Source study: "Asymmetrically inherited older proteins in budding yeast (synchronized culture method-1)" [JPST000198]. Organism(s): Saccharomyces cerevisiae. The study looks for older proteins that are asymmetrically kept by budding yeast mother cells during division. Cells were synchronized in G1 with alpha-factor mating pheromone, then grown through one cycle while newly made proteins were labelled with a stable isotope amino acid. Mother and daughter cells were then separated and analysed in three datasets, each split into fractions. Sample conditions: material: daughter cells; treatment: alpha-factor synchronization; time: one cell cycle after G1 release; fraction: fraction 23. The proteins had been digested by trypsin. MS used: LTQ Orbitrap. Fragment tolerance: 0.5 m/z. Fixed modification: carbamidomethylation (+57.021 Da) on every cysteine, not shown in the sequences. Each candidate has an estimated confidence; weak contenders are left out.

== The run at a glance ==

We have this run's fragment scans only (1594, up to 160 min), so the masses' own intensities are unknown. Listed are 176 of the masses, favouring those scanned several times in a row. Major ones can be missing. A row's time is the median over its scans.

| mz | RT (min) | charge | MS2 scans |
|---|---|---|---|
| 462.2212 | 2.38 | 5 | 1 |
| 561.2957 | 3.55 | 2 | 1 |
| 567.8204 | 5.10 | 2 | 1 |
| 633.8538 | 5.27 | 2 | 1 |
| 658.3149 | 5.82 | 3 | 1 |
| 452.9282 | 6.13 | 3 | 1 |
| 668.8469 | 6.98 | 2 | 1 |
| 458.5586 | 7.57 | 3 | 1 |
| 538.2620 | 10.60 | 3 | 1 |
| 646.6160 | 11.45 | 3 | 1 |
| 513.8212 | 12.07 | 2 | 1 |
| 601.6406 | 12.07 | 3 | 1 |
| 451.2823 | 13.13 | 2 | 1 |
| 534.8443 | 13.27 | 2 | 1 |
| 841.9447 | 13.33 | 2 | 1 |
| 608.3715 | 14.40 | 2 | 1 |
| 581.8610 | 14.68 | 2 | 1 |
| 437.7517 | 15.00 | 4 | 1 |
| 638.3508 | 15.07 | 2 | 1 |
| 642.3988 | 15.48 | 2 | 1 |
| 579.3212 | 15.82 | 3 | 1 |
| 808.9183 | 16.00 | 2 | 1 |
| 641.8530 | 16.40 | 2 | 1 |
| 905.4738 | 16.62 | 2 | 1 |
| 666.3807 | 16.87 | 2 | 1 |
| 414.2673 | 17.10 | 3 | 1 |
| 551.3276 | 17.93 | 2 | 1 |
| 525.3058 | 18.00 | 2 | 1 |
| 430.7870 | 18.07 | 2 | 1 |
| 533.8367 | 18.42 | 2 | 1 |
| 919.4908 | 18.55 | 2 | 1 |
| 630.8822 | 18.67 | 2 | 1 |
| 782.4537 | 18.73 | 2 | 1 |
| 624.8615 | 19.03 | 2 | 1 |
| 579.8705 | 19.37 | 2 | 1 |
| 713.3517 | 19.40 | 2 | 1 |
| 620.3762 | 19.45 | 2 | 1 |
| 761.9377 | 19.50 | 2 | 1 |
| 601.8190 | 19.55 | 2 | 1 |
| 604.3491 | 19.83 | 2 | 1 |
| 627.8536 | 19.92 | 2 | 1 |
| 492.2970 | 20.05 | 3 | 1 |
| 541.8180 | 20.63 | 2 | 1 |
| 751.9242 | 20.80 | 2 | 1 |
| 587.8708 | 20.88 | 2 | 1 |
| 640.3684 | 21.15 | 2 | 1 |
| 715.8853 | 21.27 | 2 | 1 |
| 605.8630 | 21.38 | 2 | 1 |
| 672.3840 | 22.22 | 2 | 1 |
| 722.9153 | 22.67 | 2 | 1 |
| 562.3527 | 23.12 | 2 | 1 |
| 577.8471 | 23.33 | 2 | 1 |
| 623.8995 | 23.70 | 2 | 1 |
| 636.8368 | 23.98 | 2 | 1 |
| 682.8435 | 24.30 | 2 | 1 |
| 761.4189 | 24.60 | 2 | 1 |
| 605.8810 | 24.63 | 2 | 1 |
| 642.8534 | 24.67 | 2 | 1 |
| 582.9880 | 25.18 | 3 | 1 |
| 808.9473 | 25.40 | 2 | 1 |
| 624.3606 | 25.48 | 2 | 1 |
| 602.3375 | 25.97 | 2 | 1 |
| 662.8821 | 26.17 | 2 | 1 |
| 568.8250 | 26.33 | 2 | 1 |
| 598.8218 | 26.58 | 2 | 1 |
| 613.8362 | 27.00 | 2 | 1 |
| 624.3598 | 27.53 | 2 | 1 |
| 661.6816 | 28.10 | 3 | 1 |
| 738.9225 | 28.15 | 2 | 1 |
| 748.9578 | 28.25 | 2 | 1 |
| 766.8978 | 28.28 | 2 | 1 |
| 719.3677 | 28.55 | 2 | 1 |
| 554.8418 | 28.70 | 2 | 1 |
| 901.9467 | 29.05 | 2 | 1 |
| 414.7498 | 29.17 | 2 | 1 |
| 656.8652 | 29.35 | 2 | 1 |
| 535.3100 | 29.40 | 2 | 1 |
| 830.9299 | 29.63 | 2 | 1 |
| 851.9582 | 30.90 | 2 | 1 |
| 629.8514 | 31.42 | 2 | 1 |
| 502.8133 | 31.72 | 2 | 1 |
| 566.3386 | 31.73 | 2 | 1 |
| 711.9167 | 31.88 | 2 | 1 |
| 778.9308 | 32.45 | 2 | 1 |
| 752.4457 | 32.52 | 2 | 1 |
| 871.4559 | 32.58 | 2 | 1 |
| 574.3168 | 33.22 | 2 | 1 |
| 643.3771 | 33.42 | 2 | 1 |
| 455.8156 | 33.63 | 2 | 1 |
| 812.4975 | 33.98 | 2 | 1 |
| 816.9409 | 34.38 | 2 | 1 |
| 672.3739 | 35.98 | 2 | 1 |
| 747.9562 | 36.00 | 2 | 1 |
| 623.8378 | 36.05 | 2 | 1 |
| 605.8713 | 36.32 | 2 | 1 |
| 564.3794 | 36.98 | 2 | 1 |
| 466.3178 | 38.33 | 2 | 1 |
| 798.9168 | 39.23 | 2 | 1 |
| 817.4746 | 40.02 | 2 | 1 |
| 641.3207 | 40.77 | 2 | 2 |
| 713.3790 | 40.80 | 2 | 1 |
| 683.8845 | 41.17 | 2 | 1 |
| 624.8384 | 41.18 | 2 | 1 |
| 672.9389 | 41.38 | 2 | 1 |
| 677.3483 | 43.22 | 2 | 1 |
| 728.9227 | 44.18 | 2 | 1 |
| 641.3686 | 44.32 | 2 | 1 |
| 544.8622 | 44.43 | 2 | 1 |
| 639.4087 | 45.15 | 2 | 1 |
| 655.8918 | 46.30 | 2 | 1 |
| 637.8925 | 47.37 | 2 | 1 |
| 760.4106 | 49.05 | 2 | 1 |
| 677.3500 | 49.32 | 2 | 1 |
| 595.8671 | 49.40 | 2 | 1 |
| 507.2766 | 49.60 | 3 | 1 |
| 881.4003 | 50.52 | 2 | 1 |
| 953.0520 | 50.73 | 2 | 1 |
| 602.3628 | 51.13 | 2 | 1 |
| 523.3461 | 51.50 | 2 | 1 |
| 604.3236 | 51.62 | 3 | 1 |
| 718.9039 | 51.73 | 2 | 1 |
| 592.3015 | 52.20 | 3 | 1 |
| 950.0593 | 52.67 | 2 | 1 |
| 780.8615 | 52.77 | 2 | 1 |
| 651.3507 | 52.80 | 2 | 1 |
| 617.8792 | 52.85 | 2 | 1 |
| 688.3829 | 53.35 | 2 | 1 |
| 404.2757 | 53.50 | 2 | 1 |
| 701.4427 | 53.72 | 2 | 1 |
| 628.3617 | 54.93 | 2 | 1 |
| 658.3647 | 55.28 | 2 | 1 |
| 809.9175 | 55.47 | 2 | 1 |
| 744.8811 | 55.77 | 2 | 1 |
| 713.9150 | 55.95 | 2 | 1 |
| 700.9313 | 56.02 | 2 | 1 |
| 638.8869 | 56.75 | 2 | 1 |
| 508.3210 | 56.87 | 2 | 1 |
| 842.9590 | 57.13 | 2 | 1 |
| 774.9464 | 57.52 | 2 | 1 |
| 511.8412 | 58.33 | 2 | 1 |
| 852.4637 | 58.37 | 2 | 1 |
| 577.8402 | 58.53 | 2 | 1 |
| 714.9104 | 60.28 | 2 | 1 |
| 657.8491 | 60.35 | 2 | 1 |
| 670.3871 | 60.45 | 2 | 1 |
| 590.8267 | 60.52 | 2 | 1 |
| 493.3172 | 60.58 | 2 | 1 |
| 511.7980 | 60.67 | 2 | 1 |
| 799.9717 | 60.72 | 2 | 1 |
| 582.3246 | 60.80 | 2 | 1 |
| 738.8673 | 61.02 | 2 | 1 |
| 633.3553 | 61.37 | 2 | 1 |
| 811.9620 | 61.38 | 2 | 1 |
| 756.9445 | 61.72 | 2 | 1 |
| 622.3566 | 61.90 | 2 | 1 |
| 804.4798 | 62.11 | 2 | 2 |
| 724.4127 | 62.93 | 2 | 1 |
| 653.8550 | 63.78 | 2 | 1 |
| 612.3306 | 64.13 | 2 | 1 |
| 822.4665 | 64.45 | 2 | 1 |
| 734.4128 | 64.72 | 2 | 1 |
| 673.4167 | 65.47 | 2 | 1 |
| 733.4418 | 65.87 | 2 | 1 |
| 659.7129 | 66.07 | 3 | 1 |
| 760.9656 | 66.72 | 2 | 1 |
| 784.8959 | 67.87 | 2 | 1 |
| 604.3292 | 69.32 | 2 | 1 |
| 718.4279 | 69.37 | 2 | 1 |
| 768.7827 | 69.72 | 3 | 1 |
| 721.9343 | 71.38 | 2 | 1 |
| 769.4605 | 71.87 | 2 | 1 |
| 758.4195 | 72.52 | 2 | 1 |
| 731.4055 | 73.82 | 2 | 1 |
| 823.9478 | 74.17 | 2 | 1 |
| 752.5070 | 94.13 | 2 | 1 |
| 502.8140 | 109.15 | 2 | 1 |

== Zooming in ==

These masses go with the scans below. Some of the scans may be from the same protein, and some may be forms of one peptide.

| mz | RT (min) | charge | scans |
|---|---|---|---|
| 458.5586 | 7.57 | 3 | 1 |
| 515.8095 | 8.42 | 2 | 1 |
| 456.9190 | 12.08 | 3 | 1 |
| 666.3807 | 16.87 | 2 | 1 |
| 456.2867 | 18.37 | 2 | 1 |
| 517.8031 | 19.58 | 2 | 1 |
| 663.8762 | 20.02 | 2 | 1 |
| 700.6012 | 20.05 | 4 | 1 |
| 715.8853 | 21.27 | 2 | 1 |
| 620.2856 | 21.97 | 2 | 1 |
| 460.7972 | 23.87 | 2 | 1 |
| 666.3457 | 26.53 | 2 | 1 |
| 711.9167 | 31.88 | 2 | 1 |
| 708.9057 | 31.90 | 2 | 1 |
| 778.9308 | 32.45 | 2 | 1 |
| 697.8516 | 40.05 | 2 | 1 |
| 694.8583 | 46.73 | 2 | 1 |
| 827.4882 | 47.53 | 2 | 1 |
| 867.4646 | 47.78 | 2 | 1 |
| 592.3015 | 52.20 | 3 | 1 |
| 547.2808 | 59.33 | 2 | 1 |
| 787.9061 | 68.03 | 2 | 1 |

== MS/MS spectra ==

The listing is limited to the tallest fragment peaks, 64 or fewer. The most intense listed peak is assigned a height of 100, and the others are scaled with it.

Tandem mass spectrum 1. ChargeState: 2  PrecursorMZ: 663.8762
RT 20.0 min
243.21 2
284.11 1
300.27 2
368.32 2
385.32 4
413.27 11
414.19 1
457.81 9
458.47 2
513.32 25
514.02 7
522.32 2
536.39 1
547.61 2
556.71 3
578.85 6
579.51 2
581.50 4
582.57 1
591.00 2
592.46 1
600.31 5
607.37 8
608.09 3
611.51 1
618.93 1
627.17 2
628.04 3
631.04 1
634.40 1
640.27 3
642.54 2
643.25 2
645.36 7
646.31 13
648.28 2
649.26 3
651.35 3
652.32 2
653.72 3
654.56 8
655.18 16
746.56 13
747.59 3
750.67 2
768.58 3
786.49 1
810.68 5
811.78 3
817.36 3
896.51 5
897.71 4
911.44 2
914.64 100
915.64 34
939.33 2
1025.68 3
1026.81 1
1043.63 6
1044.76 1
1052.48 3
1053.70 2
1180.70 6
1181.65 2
Best candidate: LGIEPAPCTLKK (99%)
Peak labels: a4 at 385.32, b4 at 413.27, b4 M+1 at 414.19, y8++ at 457.81, y9-H2O++ at 513.32, y10++ at 578.85, b6 at 581.50, b6 M+1 at 582.57, y11++ at 607.37, y5 at 649.26, p-H2O++ at 655.18, y6 at 746.56, y6 M+1 at 747.59, y8-H2O at 896.51, a9 at 911.44, y8 at 914.64, y8 M+1 at 915.64, b9 at 939.33, y9-H2O at 1025.68, y9-H2O M+1 at 1026.81, y9 at 1043.63, y9 M+1 at 1044.76, b10 at 1052.48, b11 at 1180.70, b11 M+1 at 1181.65

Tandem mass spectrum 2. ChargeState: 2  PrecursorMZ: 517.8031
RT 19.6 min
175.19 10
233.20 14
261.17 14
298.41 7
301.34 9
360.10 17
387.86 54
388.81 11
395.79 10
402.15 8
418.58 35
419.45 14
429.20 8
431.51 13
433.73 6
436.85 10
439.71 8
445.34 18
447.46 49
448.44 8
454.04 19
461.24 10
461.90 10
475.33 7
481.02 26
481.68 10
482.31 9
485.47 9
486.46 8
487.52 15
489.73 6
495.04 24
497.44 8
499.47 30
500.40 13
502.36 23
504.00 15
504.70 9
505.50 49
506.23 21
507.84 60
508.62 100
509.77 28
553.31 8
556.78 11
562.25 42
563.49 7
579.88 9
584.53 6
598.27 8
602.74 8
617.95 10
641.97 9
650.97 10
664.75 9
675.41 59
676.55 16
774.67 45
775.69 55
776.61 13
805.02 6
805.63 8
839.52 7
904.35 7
Best candidate: IFVIDGSKR (99%)
Peak labels: y1 at 175.19, a2 at 233.20, b2 at 261.17, b3 at 360.10, y7++ at 387.86, y4 at 447.46, y4 M+1 at 448.44, y8++ at 461.24, p-H2O++ at 508.62, y5 at 562.25, y6 at 675.41, y6 M+1 at 676.55, y7 at 774.67

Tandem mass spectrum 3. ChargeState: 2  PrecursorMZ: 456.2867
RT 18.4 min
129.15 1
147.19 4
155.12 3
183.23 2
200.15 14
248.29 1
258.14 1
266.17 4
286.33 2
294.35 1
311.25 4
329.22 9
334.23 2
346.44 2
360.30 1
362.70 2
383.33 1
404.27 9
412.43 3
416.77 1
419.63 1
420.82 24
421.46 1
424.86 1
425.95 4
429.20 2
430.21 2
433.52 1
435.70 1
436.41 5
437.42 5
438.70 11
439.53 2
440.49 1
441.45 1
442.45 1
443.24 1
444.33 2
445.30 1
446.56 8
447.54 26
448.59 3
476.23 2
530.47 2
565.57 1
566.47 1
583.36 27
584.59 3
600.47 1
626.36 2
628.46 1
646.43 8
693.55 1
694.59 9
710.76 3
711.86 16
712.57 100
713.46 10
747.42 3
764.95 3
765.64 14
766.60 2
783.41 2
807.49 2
Best candidate: none found

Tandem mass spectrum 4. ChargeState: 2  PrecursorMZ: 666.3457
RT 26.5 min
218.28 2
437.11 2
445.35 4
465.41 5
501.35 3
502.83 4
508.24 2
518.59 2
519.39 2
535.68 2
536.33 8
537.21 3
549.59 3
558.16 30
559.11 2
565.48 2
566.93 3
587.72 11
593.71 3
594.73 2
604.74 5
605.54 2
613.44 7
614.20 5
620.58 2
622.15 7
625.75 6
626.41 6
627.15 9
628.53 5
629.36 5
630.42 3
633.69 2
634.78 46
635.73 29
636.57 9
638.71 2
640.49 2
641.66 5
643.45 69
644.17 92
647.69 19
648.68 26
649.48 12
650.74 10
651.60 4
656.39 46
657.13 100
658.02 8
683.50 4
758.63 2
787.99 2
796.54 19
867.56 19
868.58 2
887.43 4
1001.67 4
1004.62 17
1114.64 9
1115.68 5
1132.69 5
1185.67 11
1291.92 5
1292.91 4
Best candidate: AQQHAFGFNIAK (99%)
Peak labels: y2 at 218.28, y4 at 445.35, b4 at 465.41, y9++ at 502.83, b5 at 536.33, b5 M+1 at 537.21, y10++ at 566.93, y6 at 649.48, p-H2O++ at 657.13, b6 at 683.50, y7 at 796.54, y8 at 867.56, y8 M+1 at 868.58, b8 at 887.43, b9 at 1001.67, y9 at 1004.62, b10 at 1114.64, y10 at 1132.69, b11 at 1185.67

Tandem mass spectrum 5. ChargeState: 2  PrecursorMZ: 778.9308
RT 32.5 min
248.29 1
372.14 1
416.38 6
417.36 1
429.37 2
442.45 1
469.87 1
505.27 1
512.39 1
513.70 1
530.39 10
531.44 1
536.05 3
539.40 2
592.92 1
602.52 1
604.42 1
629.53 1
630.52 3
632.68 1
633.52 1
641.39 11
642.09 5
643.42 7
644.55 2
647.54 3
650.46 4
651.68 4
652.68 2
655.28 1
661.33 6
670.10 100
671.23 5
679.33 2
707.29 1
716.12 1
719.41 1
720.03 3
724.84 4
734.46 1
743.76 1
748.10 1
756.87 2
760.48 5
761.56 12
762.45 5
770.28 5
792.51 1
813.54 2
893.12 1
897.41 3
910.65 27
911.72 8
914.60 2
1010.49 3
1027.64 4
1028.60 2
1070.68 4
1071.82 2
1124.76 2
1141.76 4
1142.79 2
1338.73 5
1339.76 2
Best candidate: no peptide assigned

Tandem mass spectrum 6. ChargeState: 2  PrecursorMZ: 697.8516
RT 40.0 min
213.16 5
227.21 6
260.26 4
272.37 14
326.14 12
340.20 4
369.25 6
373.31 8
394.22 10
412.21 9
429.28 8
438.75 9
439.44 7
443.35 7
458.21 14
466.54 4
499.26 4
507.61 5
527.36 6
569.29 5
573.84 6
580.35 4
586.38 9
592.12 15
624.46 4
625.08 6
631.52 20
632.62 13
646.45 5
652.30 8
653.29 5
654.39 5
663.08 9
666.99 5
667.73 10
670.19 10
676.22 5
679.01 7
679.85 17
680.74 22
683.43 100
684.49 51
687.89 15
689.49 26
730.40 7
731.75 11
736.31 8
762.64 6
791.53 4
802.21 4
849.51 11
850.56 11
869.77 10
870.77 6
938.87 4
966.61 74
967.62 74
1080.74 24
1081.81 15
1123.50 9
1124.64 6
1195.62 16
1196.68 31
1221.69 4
Best candidate: AKDNPWPQWPR (99%)
Peak labels: y2 at 272.37, b4-NH3 at 412.21, b4 at 429.28, y3 at 458.21, y4-NH3 at 569.29, y4 at 586.38, y5 at 683.43, y5 M+1 at 684.49, b7-H2O at 791.53, y6 at 869.77, y6 M+1 at 870.77, y7 at 966.61, y8 at 1080.74, y8 M+1 at 1081.81, b9 at 1123.50, b9 M+1 at 1124.64, y9 at 1195.62

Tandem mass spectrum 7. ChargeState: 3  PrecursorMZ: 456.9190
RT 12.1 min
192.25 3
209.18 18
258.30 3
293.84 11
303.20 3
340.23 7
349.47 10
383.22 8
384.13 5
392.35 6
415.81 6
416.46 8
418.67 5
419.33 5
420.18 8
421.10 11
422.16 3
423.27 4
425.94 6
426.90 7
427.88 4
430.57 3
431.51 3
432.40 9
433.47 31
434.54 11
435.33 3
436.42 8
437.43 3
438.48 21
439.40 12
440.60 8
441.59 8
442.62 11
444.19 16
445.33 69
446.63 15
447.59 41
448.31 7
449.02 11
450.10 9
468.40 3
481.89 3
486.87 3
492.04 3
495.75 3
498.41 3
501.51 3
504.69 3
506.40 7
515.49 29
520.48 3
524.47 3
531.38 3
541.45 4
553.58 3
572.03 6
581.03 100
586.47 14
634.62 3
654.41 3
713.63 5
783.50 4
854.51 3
Best candidate: AHMVNTEAVIKR (99%)
Peak labels: b2 at 209.18, y5++ at 293.84, b3 at 340.23, y6-H2O++ at 349.47, b7++ at 392.35, y3 at 416.46, y11+++ at 433.47, y4-NH3 at 498.41, y4 at 515.49, y10++ at 581.03, y5 at 586.47, b6 at 654.41, b7 at 783.50, b8 at 854.51

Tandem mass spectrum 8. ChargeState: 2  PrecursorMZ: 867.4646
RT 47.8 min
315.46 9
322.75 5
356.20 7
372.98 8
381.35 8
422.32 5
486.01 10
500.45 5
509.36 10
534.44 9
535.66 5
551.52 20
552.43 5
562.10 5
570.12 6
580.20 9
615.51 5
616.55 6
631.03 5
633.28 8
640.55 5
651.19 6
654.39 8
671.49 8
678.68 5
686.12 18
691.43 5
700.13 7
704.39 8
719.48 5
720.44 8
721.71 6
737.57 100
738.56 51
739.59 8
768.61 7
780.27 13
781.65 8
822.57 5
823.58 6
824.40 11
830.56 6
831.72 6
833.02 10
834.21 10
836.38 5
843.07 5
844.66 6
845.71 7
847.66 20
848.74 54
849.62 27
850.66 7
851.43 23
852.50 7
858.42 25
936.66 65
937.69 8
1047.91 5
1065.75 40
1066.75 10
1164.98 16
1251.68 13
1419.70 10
Best candidate: ATYFSVEAPPSIRPAK (99%)
Peak labels: y3 at 315.46, y6-NH3 at 654.39, y6 at 671.49, y13++ at 700.13, y7 at 768.61, b7-H2O at 780.27, y14++ at 781.65, y8-H2O at 847.66, b8-H2O at 851.43, b8-H2O M+1 at 852.50, p-H2O++ at 858.42, y9 at 936.66, y9 M+1 at 937.69, y10 at 1065.75, y10 M+1 at 1066.75, y11 at 1164.98, y12 at 1251.68, b13 at 1419.70

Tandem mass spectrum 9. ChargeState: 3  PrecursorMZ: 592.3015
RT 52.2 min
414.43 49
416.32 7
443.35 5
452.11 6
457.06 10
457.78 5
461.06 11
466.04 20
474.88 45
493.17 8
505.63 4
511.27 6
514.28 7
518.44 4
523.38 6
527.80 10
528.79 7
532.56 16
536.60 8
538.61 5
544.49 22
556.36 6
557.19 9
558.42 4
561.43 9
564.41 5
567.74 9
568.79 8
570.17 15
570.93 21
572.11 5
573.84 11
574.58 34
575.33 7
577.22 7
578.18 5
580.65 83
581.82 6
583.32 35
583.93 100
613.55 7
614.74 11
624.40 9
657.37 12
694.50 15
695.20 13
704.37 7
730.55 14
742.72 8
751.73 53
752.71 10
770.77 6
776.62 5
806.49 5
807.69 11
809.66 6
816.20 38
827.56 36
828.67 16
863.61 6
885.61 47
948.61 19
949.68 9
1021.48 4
Best candidate: GSENCRPFPSVNLGLK (99%)
Peak labels: y8++ at 414.43, b8-H2O++ at 466.04, b8++ at 474.88, b9++ at 523.38, y10++ at 536.60, y5 at 544.49, y11++ at 614.74, y12++ at 694.50, b6 at 704.37, y7 at 730.55, y13++ at 751.73, y14++ at 816.20, y8 at 827.56, y8 M+1 at 828.67, b8 at 948.61, b8 M+1 at 949.68

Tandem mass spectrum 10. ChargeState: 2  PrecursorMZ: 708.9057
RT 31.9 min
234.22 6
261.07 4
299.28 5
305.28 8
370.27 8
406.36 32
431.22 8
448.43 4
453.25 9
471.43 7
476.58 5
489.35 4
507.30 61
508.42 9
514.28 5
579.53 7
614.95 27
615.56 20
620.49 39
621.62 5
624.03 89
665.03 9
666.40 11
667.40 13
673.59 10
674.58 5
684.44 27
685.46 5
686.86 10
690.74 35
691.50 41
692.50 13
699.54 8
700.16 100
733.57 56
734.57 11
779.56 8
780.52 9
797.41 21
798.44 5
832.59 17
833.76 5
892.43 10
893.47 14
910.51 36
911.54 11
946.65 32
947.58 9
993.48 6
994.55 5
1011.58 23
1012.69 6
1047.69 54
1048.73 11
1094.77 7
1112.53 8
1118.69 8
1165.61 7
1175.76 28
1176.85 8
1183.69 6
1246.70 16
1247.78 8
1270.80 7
Best candidate: AVAGATNVLITTASK (99%)
Peak labels: y2 at 234.22, b4 at 299.28, y3 at 305.28, b5 at 370.27, y4 at 406.36, b6-H2O at 453.25, b6 at 471.43, y5-H2O at 489.35, y5 at 507.30, y5 M+1 at 508.42, y12-H2O++ at 579.53, y13-H2O++ at 614.95, y6 at 620.49, y6 M+1 at 621.62, y13++ at 624.03, b8-H2O at 666.40, b8-NH3 at 667.40, y14++ at 673.59, b8 at 684.44, b8 M+1 at 685.46, p-H2O++ at 700.16, y7 at 733.57, y7 M+1 at 734.57, b9-H2O at 779.56, b9-NH3 at 780.52, b9 at 797.41, b9 M+1 at 798.44, y8 at 832.59, y8 M+1 at 833.76, b10-NH3 at 893.47, b10 at 910.51, b10 M+1 at 911.54, y9 at 946.65, y9 M+1 at 947.58, b11 at 1011.58, b11 M+1 at 1012.69, y10 at 1047.69, y10 M+1 at 1048.73, b12-H2O at 1094.77, b12 at 1112.53, y11 at 1118.69, b13-H2O at 1165.61, y12 at 1175.76, y12 M+1 at 1176.85, b13 at 1183.69, y13 at 1246.70, y13 M+1 at 1247.78, b14 at 1270.80

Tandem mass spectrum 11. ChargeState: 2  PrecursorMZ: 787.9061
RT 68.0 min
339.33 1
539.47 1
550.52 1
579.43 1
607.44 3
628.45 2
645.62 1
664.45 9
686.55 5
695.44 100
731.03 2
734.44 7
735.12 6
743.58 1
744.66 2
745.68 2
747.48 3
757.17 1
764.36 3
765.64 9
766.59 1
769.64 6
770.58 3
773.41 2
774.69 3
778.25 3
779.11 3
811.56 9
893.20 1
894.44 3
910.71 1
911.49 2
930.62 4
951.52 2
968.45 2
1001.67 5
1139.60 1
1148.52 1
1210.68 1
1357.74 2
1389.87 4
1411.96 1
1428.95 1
Best candidate: NAPGSFALFGGNAFAK(+6.02) (60%); else other (40%)
Peak labels: b7-NH3 at 628.45, y14-H2O++ at 686.55, y14++ at 695.44, y9 at 930.62, y14 at 1389.87

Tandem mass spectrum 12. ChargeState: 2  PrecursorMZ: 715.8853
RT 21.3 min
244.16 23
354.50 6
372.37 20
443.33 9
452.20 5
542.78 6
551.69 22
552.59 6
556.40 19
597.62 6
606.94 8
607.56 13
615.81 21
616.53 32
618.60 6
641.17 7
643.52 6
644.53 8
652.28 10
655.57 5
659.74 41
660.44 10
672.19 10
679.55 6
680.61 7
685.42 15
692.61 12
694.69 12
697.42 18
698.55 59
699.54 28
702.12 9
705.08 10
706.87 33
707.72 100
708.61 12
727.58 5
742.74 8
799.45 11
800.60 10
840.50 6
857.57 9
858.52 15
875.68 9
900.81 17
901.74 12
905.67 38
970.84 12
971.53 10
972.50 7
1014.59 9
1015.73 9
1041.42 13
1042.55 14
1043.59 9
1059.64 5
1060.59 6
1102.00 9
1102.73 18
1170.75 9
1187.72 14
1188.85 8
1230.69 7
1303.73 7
Best candidate: LSESNTGWLAKPK (99%)
Peak labels: y2 at 244.16, y3-H2O at 354.50, y3 at 372.37, y4 at 443.33, y10++ at 551.69, y5 at 556.40, y11-H2O++ at 606.94, y12++ at 659.74, p-H2O++ at 706.87, y6 at 742.74, y7 at 799.45, b8-H2O at 857.57, b8-NH3 at 858.52, b8 at 875.68, y8 at 900.81, y8 M+1 at 901.74, b9-NH3 at 971.53, b9-NH3 M+1 at 972.50, y9 at 1014.59, b10-NH3 at 1042.55, b10-NH3 M+1 at 1043.59, b10 at 1059.64, b11-NH3 at 1170.75, b11 at 1187.72, b11 M+1 at 1188.85, y11 at 1230.69

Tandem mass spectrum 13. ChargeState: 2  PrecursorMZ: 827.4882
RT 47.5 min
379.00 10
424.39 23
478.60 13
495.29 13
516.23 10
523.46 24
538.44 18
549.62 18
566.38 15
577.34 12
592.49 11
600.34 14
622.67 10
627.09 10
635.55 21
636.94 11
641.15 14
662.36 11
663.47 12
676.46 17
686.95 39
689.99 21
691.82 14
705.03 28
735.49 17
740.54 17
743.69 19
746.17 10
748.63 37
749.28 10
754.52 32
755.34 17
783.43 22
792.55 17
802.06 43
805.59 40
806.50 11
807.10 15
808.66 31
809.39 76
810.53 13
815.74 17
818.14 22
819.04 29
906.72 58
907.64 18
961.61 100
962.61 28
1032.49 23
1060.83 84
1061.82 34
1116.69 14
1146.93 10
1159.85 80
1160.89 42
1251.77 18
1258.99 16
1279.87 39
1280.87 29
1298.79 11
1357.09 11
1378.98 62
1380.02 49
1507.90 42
Best candidate: APINVVVGRPIYVEK (99%)
Peak labels: b5 at 495.29, y4 at 538.44, b7-NH3 at 676.46, y12++ at 686.95, y13++ at 743.69, y6 at 748.63, b14++ at 754.52, b9 at 906.72, b9 M+1 at 907.64, y8 at 961.61, y8 M+1 at 962.61, y9 at 1060.83, y9 M+1 at 1061.82, b11 at 1116.69, y10 at 1159.85, y10 M+1 at 1160.89, y11 at 1258.99, b12 at 1279.87, b12 M+1 at 1280.87, b13 at 1378.98, b13 M+1 at 1380.02, b14 at 1507.90

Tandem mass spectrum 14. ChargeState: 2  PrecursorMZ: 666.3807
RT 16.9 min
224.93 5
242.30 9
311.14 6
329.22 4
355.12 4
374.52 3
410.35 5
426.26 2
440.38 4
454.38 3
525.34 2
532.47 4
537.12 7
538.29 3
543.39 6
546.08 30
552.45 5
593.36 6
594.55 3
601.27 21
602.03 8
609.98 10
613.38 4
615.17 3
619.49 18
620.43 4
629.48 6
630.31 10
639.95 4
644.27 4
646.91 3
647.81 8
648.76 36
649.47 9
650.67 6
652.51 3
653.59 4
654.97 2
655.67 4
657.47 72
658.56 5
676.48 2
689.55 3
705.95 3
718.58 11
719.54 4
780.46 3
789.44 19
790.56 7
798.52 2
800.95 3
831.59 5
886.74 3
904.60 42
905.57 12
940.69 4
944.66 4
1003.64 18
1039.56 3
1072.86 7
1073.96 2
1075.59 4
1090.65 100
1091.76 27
Best candidate: IQSVDAVSSAVKK (99%)
Peak labels: b2 at 242.30, b3 at 329.22, b4-H2O at 410.35, b5-H2O at 525.34, y5 at 532.47, b5 at 543.39, y11++ at 546.08, y12++ at 609.98, y6 at 619.49, y6 M+1 at 620.43, p-H2O++ at 657.47, y7 at 718.58, y7 M+1 at 719.54, y8 at 789.44, y8 M+1 at 790.56, y9 at 904.60, y9 M+1 at 905.57, y10 at 1003.64, b11-H2O at 1039.56, y11 at 1090.65, y11 M+1 at 1091.76

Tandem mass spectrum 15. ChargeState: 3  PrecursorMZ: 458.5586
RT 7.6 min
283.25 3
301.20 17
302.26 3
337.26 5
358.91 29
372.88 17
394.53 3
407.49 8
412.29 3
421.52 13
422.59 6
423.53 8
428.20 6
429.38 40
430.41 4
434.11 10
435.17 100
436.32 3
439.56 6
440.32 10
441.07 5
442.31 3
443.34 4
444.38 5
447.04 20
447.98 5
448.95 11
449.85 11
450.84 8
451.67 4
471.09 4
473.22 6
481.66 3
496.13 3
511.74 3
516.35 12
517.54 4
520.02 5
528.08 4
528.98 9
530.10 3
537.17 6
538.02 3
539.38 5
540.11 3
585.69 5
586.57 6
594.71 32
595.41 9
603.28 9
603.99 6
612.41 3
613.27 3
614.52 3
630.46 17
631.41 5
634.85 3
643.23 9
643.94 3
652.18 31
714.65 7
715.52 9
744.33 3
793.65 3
Best candidate: APQHFYNSQPGK (99%)
Peak labels: y3 at 301.20, b6++ at 372.88, y4 at 429.38, y4 M+1 at 430.41, b4 at 434.11, y11+++ at 435.17, y5 at 516.35, y5 M+1 at 517.54, y10++ at 603.28, y6 at 630.46, y6 M+1 at 631.41, y11++ at 652.18, b6 at 744.33

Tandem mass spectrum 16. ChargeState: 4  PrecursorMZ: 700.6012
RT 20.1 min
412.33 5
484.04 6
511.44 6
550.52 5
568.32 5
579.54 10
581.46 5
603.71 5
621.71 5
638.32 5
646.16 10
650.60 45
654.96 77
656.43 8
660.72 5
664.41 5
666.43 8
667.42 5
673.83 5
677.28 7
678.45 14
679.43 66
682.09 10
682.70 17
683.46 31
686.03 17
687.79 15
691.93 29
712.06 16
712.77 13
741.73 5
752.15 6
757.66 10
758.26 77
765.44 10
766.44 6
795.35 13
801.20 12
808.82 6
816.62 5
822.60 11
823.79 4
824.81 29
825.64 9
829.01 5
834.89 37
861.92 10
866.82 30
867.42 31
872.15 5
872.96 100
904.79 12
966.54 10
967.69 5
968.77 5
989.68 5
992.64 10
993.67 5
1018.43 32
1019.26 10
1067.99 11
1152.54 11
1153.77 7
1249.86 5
Best candidate: AINTEHVGGLCPKPGSSQGSNEYLKR (99%)
Peak labels: y8++ at 484.04, y4 at 579.54, b6 at 666.43, y19+++ at 679.43, y13++ at 712.06, b15-H2O++ at 757.66, b7 at 765.44, b16-H2O++ or y22+++ at 801.20, y6 or b8 at 822.60, y15++ at 824.81, y23+++ at 834.89, y16++ at 904.79, y8 at 966.54, y8 M+1 at 967.69, b10 at 992.64, b10 M+1 at 993.67, y19++ at 1018.43, y20++ at 1067.99, b11 at 1152.54

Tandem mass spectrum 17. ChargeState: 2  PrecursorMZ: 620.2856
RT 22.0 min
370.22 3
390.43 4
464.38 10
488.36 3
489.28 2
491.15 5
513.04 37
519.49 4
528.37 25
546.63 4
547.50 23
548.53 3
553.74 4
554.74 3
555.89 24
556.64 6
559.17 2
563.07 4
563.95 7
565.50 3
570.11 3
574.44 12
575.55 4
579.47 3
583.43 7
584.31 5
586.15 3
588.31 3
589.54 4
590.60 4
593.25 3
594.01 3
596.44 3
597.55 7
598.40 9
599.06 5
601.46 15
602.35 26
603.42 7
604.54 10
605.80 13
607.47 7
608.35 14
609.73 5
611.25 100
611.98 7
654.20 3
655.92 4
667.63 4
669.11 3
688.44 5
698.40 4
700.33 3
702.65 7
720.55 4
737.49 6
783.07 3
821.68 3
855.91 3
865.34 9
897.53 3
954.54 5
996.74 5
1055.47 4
Best candidate: LATGCLCGTMR (99%)
Peak labels: y4 at 464.38, y9++ at 528.37, b6-H2O at 598.40, p-H2O++ at 611.25, y8 at 954.54, y9 at 1055.47

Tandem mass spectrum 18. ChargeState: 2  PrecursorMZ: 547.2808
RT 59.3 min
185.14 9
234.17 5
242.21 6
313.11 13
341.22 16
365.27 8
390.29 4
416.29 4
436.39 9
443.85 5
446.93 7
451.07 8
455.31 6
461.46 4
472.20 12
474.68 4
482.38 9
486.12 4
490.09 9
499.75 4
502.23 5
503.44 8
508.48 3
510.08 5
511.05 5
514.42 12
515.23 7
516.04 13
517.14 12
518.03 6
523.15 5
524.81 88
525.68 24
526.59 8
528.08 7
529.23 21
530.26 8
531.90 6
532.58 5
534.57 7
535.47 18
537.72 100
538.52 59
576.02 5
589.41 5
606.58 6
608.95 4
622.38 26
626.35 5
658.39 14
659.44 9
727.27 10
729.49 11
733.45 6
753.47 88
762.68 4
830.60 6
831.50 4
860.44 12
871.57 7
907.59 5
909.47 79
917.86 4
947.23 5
Best candidate: ALGVMWAMSK (99%)
Peak labels: b2 at 185.14, y2 at 234.17, b3 at 242.21, b4 at 341.22, y3 at 365.27, y4 at 436.39, b5 at 472.20, y5 at 622.38, b6 at 658.39, b7 at 729.49, y6 at 753.47, b8 at 860.44, y8 at 909.47

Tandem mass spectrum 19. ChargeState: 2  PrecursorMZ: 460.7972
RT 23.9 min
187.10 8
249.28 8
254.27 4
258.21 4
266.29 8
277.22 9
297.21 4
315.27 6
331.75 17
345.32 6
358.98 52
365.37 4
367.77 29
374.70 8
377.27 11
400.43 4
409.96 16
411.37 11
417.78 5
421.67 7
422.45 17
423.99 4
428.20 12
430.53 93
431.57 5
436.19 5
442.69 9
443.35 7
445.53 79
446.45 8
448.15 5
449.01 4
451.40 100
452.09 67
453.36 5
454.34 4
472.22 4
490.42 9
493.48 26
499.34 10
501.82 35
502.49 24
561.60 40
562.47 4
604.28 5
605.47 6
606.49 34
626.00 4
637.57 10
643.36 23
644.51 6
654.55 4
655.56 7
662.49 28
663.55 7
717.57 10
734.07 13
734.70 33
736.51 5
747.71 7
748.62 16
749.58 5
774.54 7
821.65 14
Best candidate: VSQIAGVLK(+6.02) (99%)
Peak labels: b2 at 187.10, y2-NH3 at 249.28, y2 at 266.29, b3-H2O at 297.21, b3 at 315.27, y3 at 365.37, y7++ at 367.77, b4-NH3 or y8++ at 411.37, y4 at 422.45, b4 at 428.20, p-H2O++ at 451.40, y5 at 493.48, b5 at 499.34, y6 at 606.49, b7-H2O at 637.57, b7 at 655.56, y7-NH3 at 717.57, y7 at 734.70, y8 at 821.65

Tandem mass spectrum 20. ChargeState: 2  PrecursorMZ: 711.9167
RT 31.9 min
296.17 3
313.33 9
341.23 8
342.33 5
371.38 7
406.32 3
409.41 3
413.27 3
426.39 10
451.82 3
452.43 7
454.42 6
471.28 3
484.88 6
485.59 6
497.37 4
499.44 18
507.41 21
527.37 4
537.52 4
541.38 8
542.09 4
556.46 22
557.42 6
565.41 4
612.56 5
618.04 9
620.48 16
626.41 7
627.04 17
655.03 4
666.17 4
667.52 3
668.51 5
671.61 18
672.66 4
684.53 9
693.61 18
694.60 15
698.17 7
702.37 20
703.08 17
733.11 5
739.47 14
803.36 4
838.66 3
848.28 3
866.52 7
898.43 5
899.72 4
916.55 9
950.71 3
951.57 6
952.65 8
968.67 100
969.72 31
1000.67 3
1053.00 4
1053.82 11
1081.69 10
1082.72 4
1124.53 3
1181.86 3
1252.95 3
Compared with scan 10, the neutral mass is about 6.02 Da heavier. Shared peaks include scan 10's b6 and b8. Shifted by that mass: scan 10's y6 to 626.41, y7 to 739.47, y8 to 838.66, y9 to 952.65, y10 to 1053.82.
Best candidate: AVAGATNVLITTASK(+6.02) (98%)
Peak labels: b6 at 471.28, y10++ at 527.37, y13-H2O++ at 618.04, y6 at 626.41, y13++ at 627.04, b8 at 684.53, p-H2O++ at 703.08, y7 at 739.47, y8 at 838.66, y9 at 952.65, y10 at 1053.82, y12 at 1181.86

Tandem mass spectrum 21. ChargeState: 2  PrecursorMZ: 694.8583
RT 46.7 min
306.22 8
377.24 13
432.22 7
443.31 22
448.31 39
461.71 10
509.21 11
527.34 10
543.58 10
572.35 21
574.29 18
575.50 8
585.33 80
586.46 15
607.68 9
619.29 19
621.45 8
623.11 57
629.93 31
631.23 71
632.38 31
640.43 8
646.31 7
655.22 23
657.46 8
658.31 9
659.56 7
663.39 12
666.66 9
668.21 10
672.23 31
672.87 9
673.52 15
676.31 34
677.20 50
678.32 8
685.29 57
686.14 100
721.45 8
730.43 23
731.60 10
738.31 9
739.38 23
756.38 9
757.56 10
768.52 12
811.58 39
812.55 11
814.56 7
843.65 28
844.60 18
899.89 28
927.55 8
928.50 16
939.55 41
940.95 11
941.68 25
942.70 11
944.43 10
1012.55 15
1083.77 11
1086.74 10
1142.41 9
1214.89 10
Best candidate: GSTGFQILHAAMR (99%)
Peak labels: y2 at 306.22, y3 at 377.24, b5-H2O at 432.22, y4 at 448.31, y10++ at 572.35, y5 at 585.33, y5 M+1 at 586.46, y11++ at 623.11, y12-H2O++ at 657.46, a7 at 663.39, y12++ at 666.66, p-H2O++ at 686.14, y7 at 811.58, y7 M+1 at 812.55, y8 at 939.55, b9 at 941.68, b9 M+1 at 942.70, b10 at 1012.55, b11 at 1083.77, y9 at 1086.74

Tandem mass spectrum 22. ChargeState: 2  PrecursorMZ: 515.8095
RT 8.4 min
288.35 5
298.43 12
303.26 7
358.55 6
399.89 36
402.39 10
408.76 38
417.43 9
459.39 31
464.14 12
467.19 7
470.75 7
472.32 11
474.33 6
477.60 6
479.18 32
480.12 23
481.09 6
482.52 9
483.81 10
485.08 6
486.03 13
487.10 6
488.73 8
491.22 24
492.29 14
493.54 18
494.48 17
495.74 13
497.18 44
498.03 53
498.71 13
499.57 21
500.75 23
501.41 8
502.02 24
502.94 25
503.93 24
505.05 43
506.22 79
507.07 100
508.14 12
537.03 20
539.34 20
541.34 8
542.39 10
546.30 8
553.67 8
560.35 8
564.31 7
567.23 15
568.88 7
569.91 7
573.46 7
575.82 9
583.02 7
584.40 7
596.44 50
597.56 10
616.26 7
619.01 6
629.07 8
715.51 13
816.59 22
Best candidate: unassigned

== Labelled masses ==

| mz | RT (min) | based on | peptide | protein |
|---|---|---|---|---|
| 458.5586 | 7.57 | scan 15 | APQHFYNSQPGK | ACS2 |
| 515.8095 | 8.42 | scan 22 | unlabelled | - |
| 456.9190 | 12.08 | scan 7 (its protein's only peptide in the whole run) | AHMVNTEAVIKR | ALG5 (rests on one peptide) |
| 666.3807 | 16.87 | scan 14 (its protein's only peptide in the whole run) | IQSVDAVSSAVKK | ODC2 (rests on one peptide) |
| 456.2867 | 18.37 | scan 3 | unlabelled | - |
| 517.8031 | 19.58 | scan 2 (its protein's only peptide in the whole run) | IFVIDGSKR | STE24 (rests on one peptide) |
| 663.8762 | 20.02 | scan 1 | LGIEPAPCTLKK | PRS1 |
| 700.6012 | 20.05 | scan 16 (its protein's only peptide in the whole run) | AINTEHVGGLCPKPGSSQGSNEYLKR | SHP1 (rests on one peptide) |
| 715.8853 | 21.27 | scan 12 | LSESNTGWLAKPK | SEC16 |
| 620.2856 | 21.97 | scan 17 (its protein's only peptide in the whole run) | LATGCLCGTMR | ABZ2 (rests on one peptide) |
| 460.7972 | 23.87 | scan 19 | VSQIAGVLK(+6.02) | ACS2 |
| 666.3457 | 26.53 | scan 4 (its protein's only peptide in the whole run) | AQQHAFGFNIAK | CSA1 (rests on one peptide) |
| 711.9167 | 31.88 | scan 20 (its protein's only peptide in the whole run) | AVAGATNVLITTASK(+6.02) | SLA2 (rests on one peptide) |
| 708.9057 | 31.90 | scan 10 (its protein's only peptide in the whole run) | AVAGATNVLITTASK | SLA2 (rests on one peptide) |
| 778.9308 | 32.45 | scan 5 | unlabelled | - |
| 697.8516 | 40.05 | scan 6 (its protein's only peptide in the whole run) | AKDNPWPQWPR | GLT1 (rests on one peptide) |
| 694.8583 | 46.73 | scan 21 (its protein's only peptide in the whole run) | GSTGFQILHAAMR | PUF6 (rests on one peptide) |
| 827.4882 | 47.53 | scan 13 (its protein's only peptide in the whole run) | APINVVVGRPIYVEK | DGA1 (rests on one peptide) |
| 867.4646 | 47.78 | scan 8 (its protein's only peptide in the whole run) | ATYFSVEAPPSIRPAK | IES6 (rests on one peptide) |
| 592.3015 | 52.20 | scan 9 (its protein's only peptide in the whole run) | GSENCRPFPSVNLGLK | HSU1 (rests on one peptide) |
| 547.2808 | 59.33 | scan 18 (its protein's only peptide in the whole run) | ALGVMWAMSK | CAJ1 (rests on one peptide) |
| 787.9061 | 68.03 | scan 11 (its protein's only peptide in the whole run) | NAPGSFALFGGNAFAK(+6.02) (uncertain) | GGC1, if the peptide is right (rests on one peptide) |

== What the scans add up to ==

- Scans 15 and 19: 2 peptides of Acetyl-coenzyme A synthetase 2 (ACS2, P52910). These scans cover residues 20-31 and 132-140 of its 683 residues.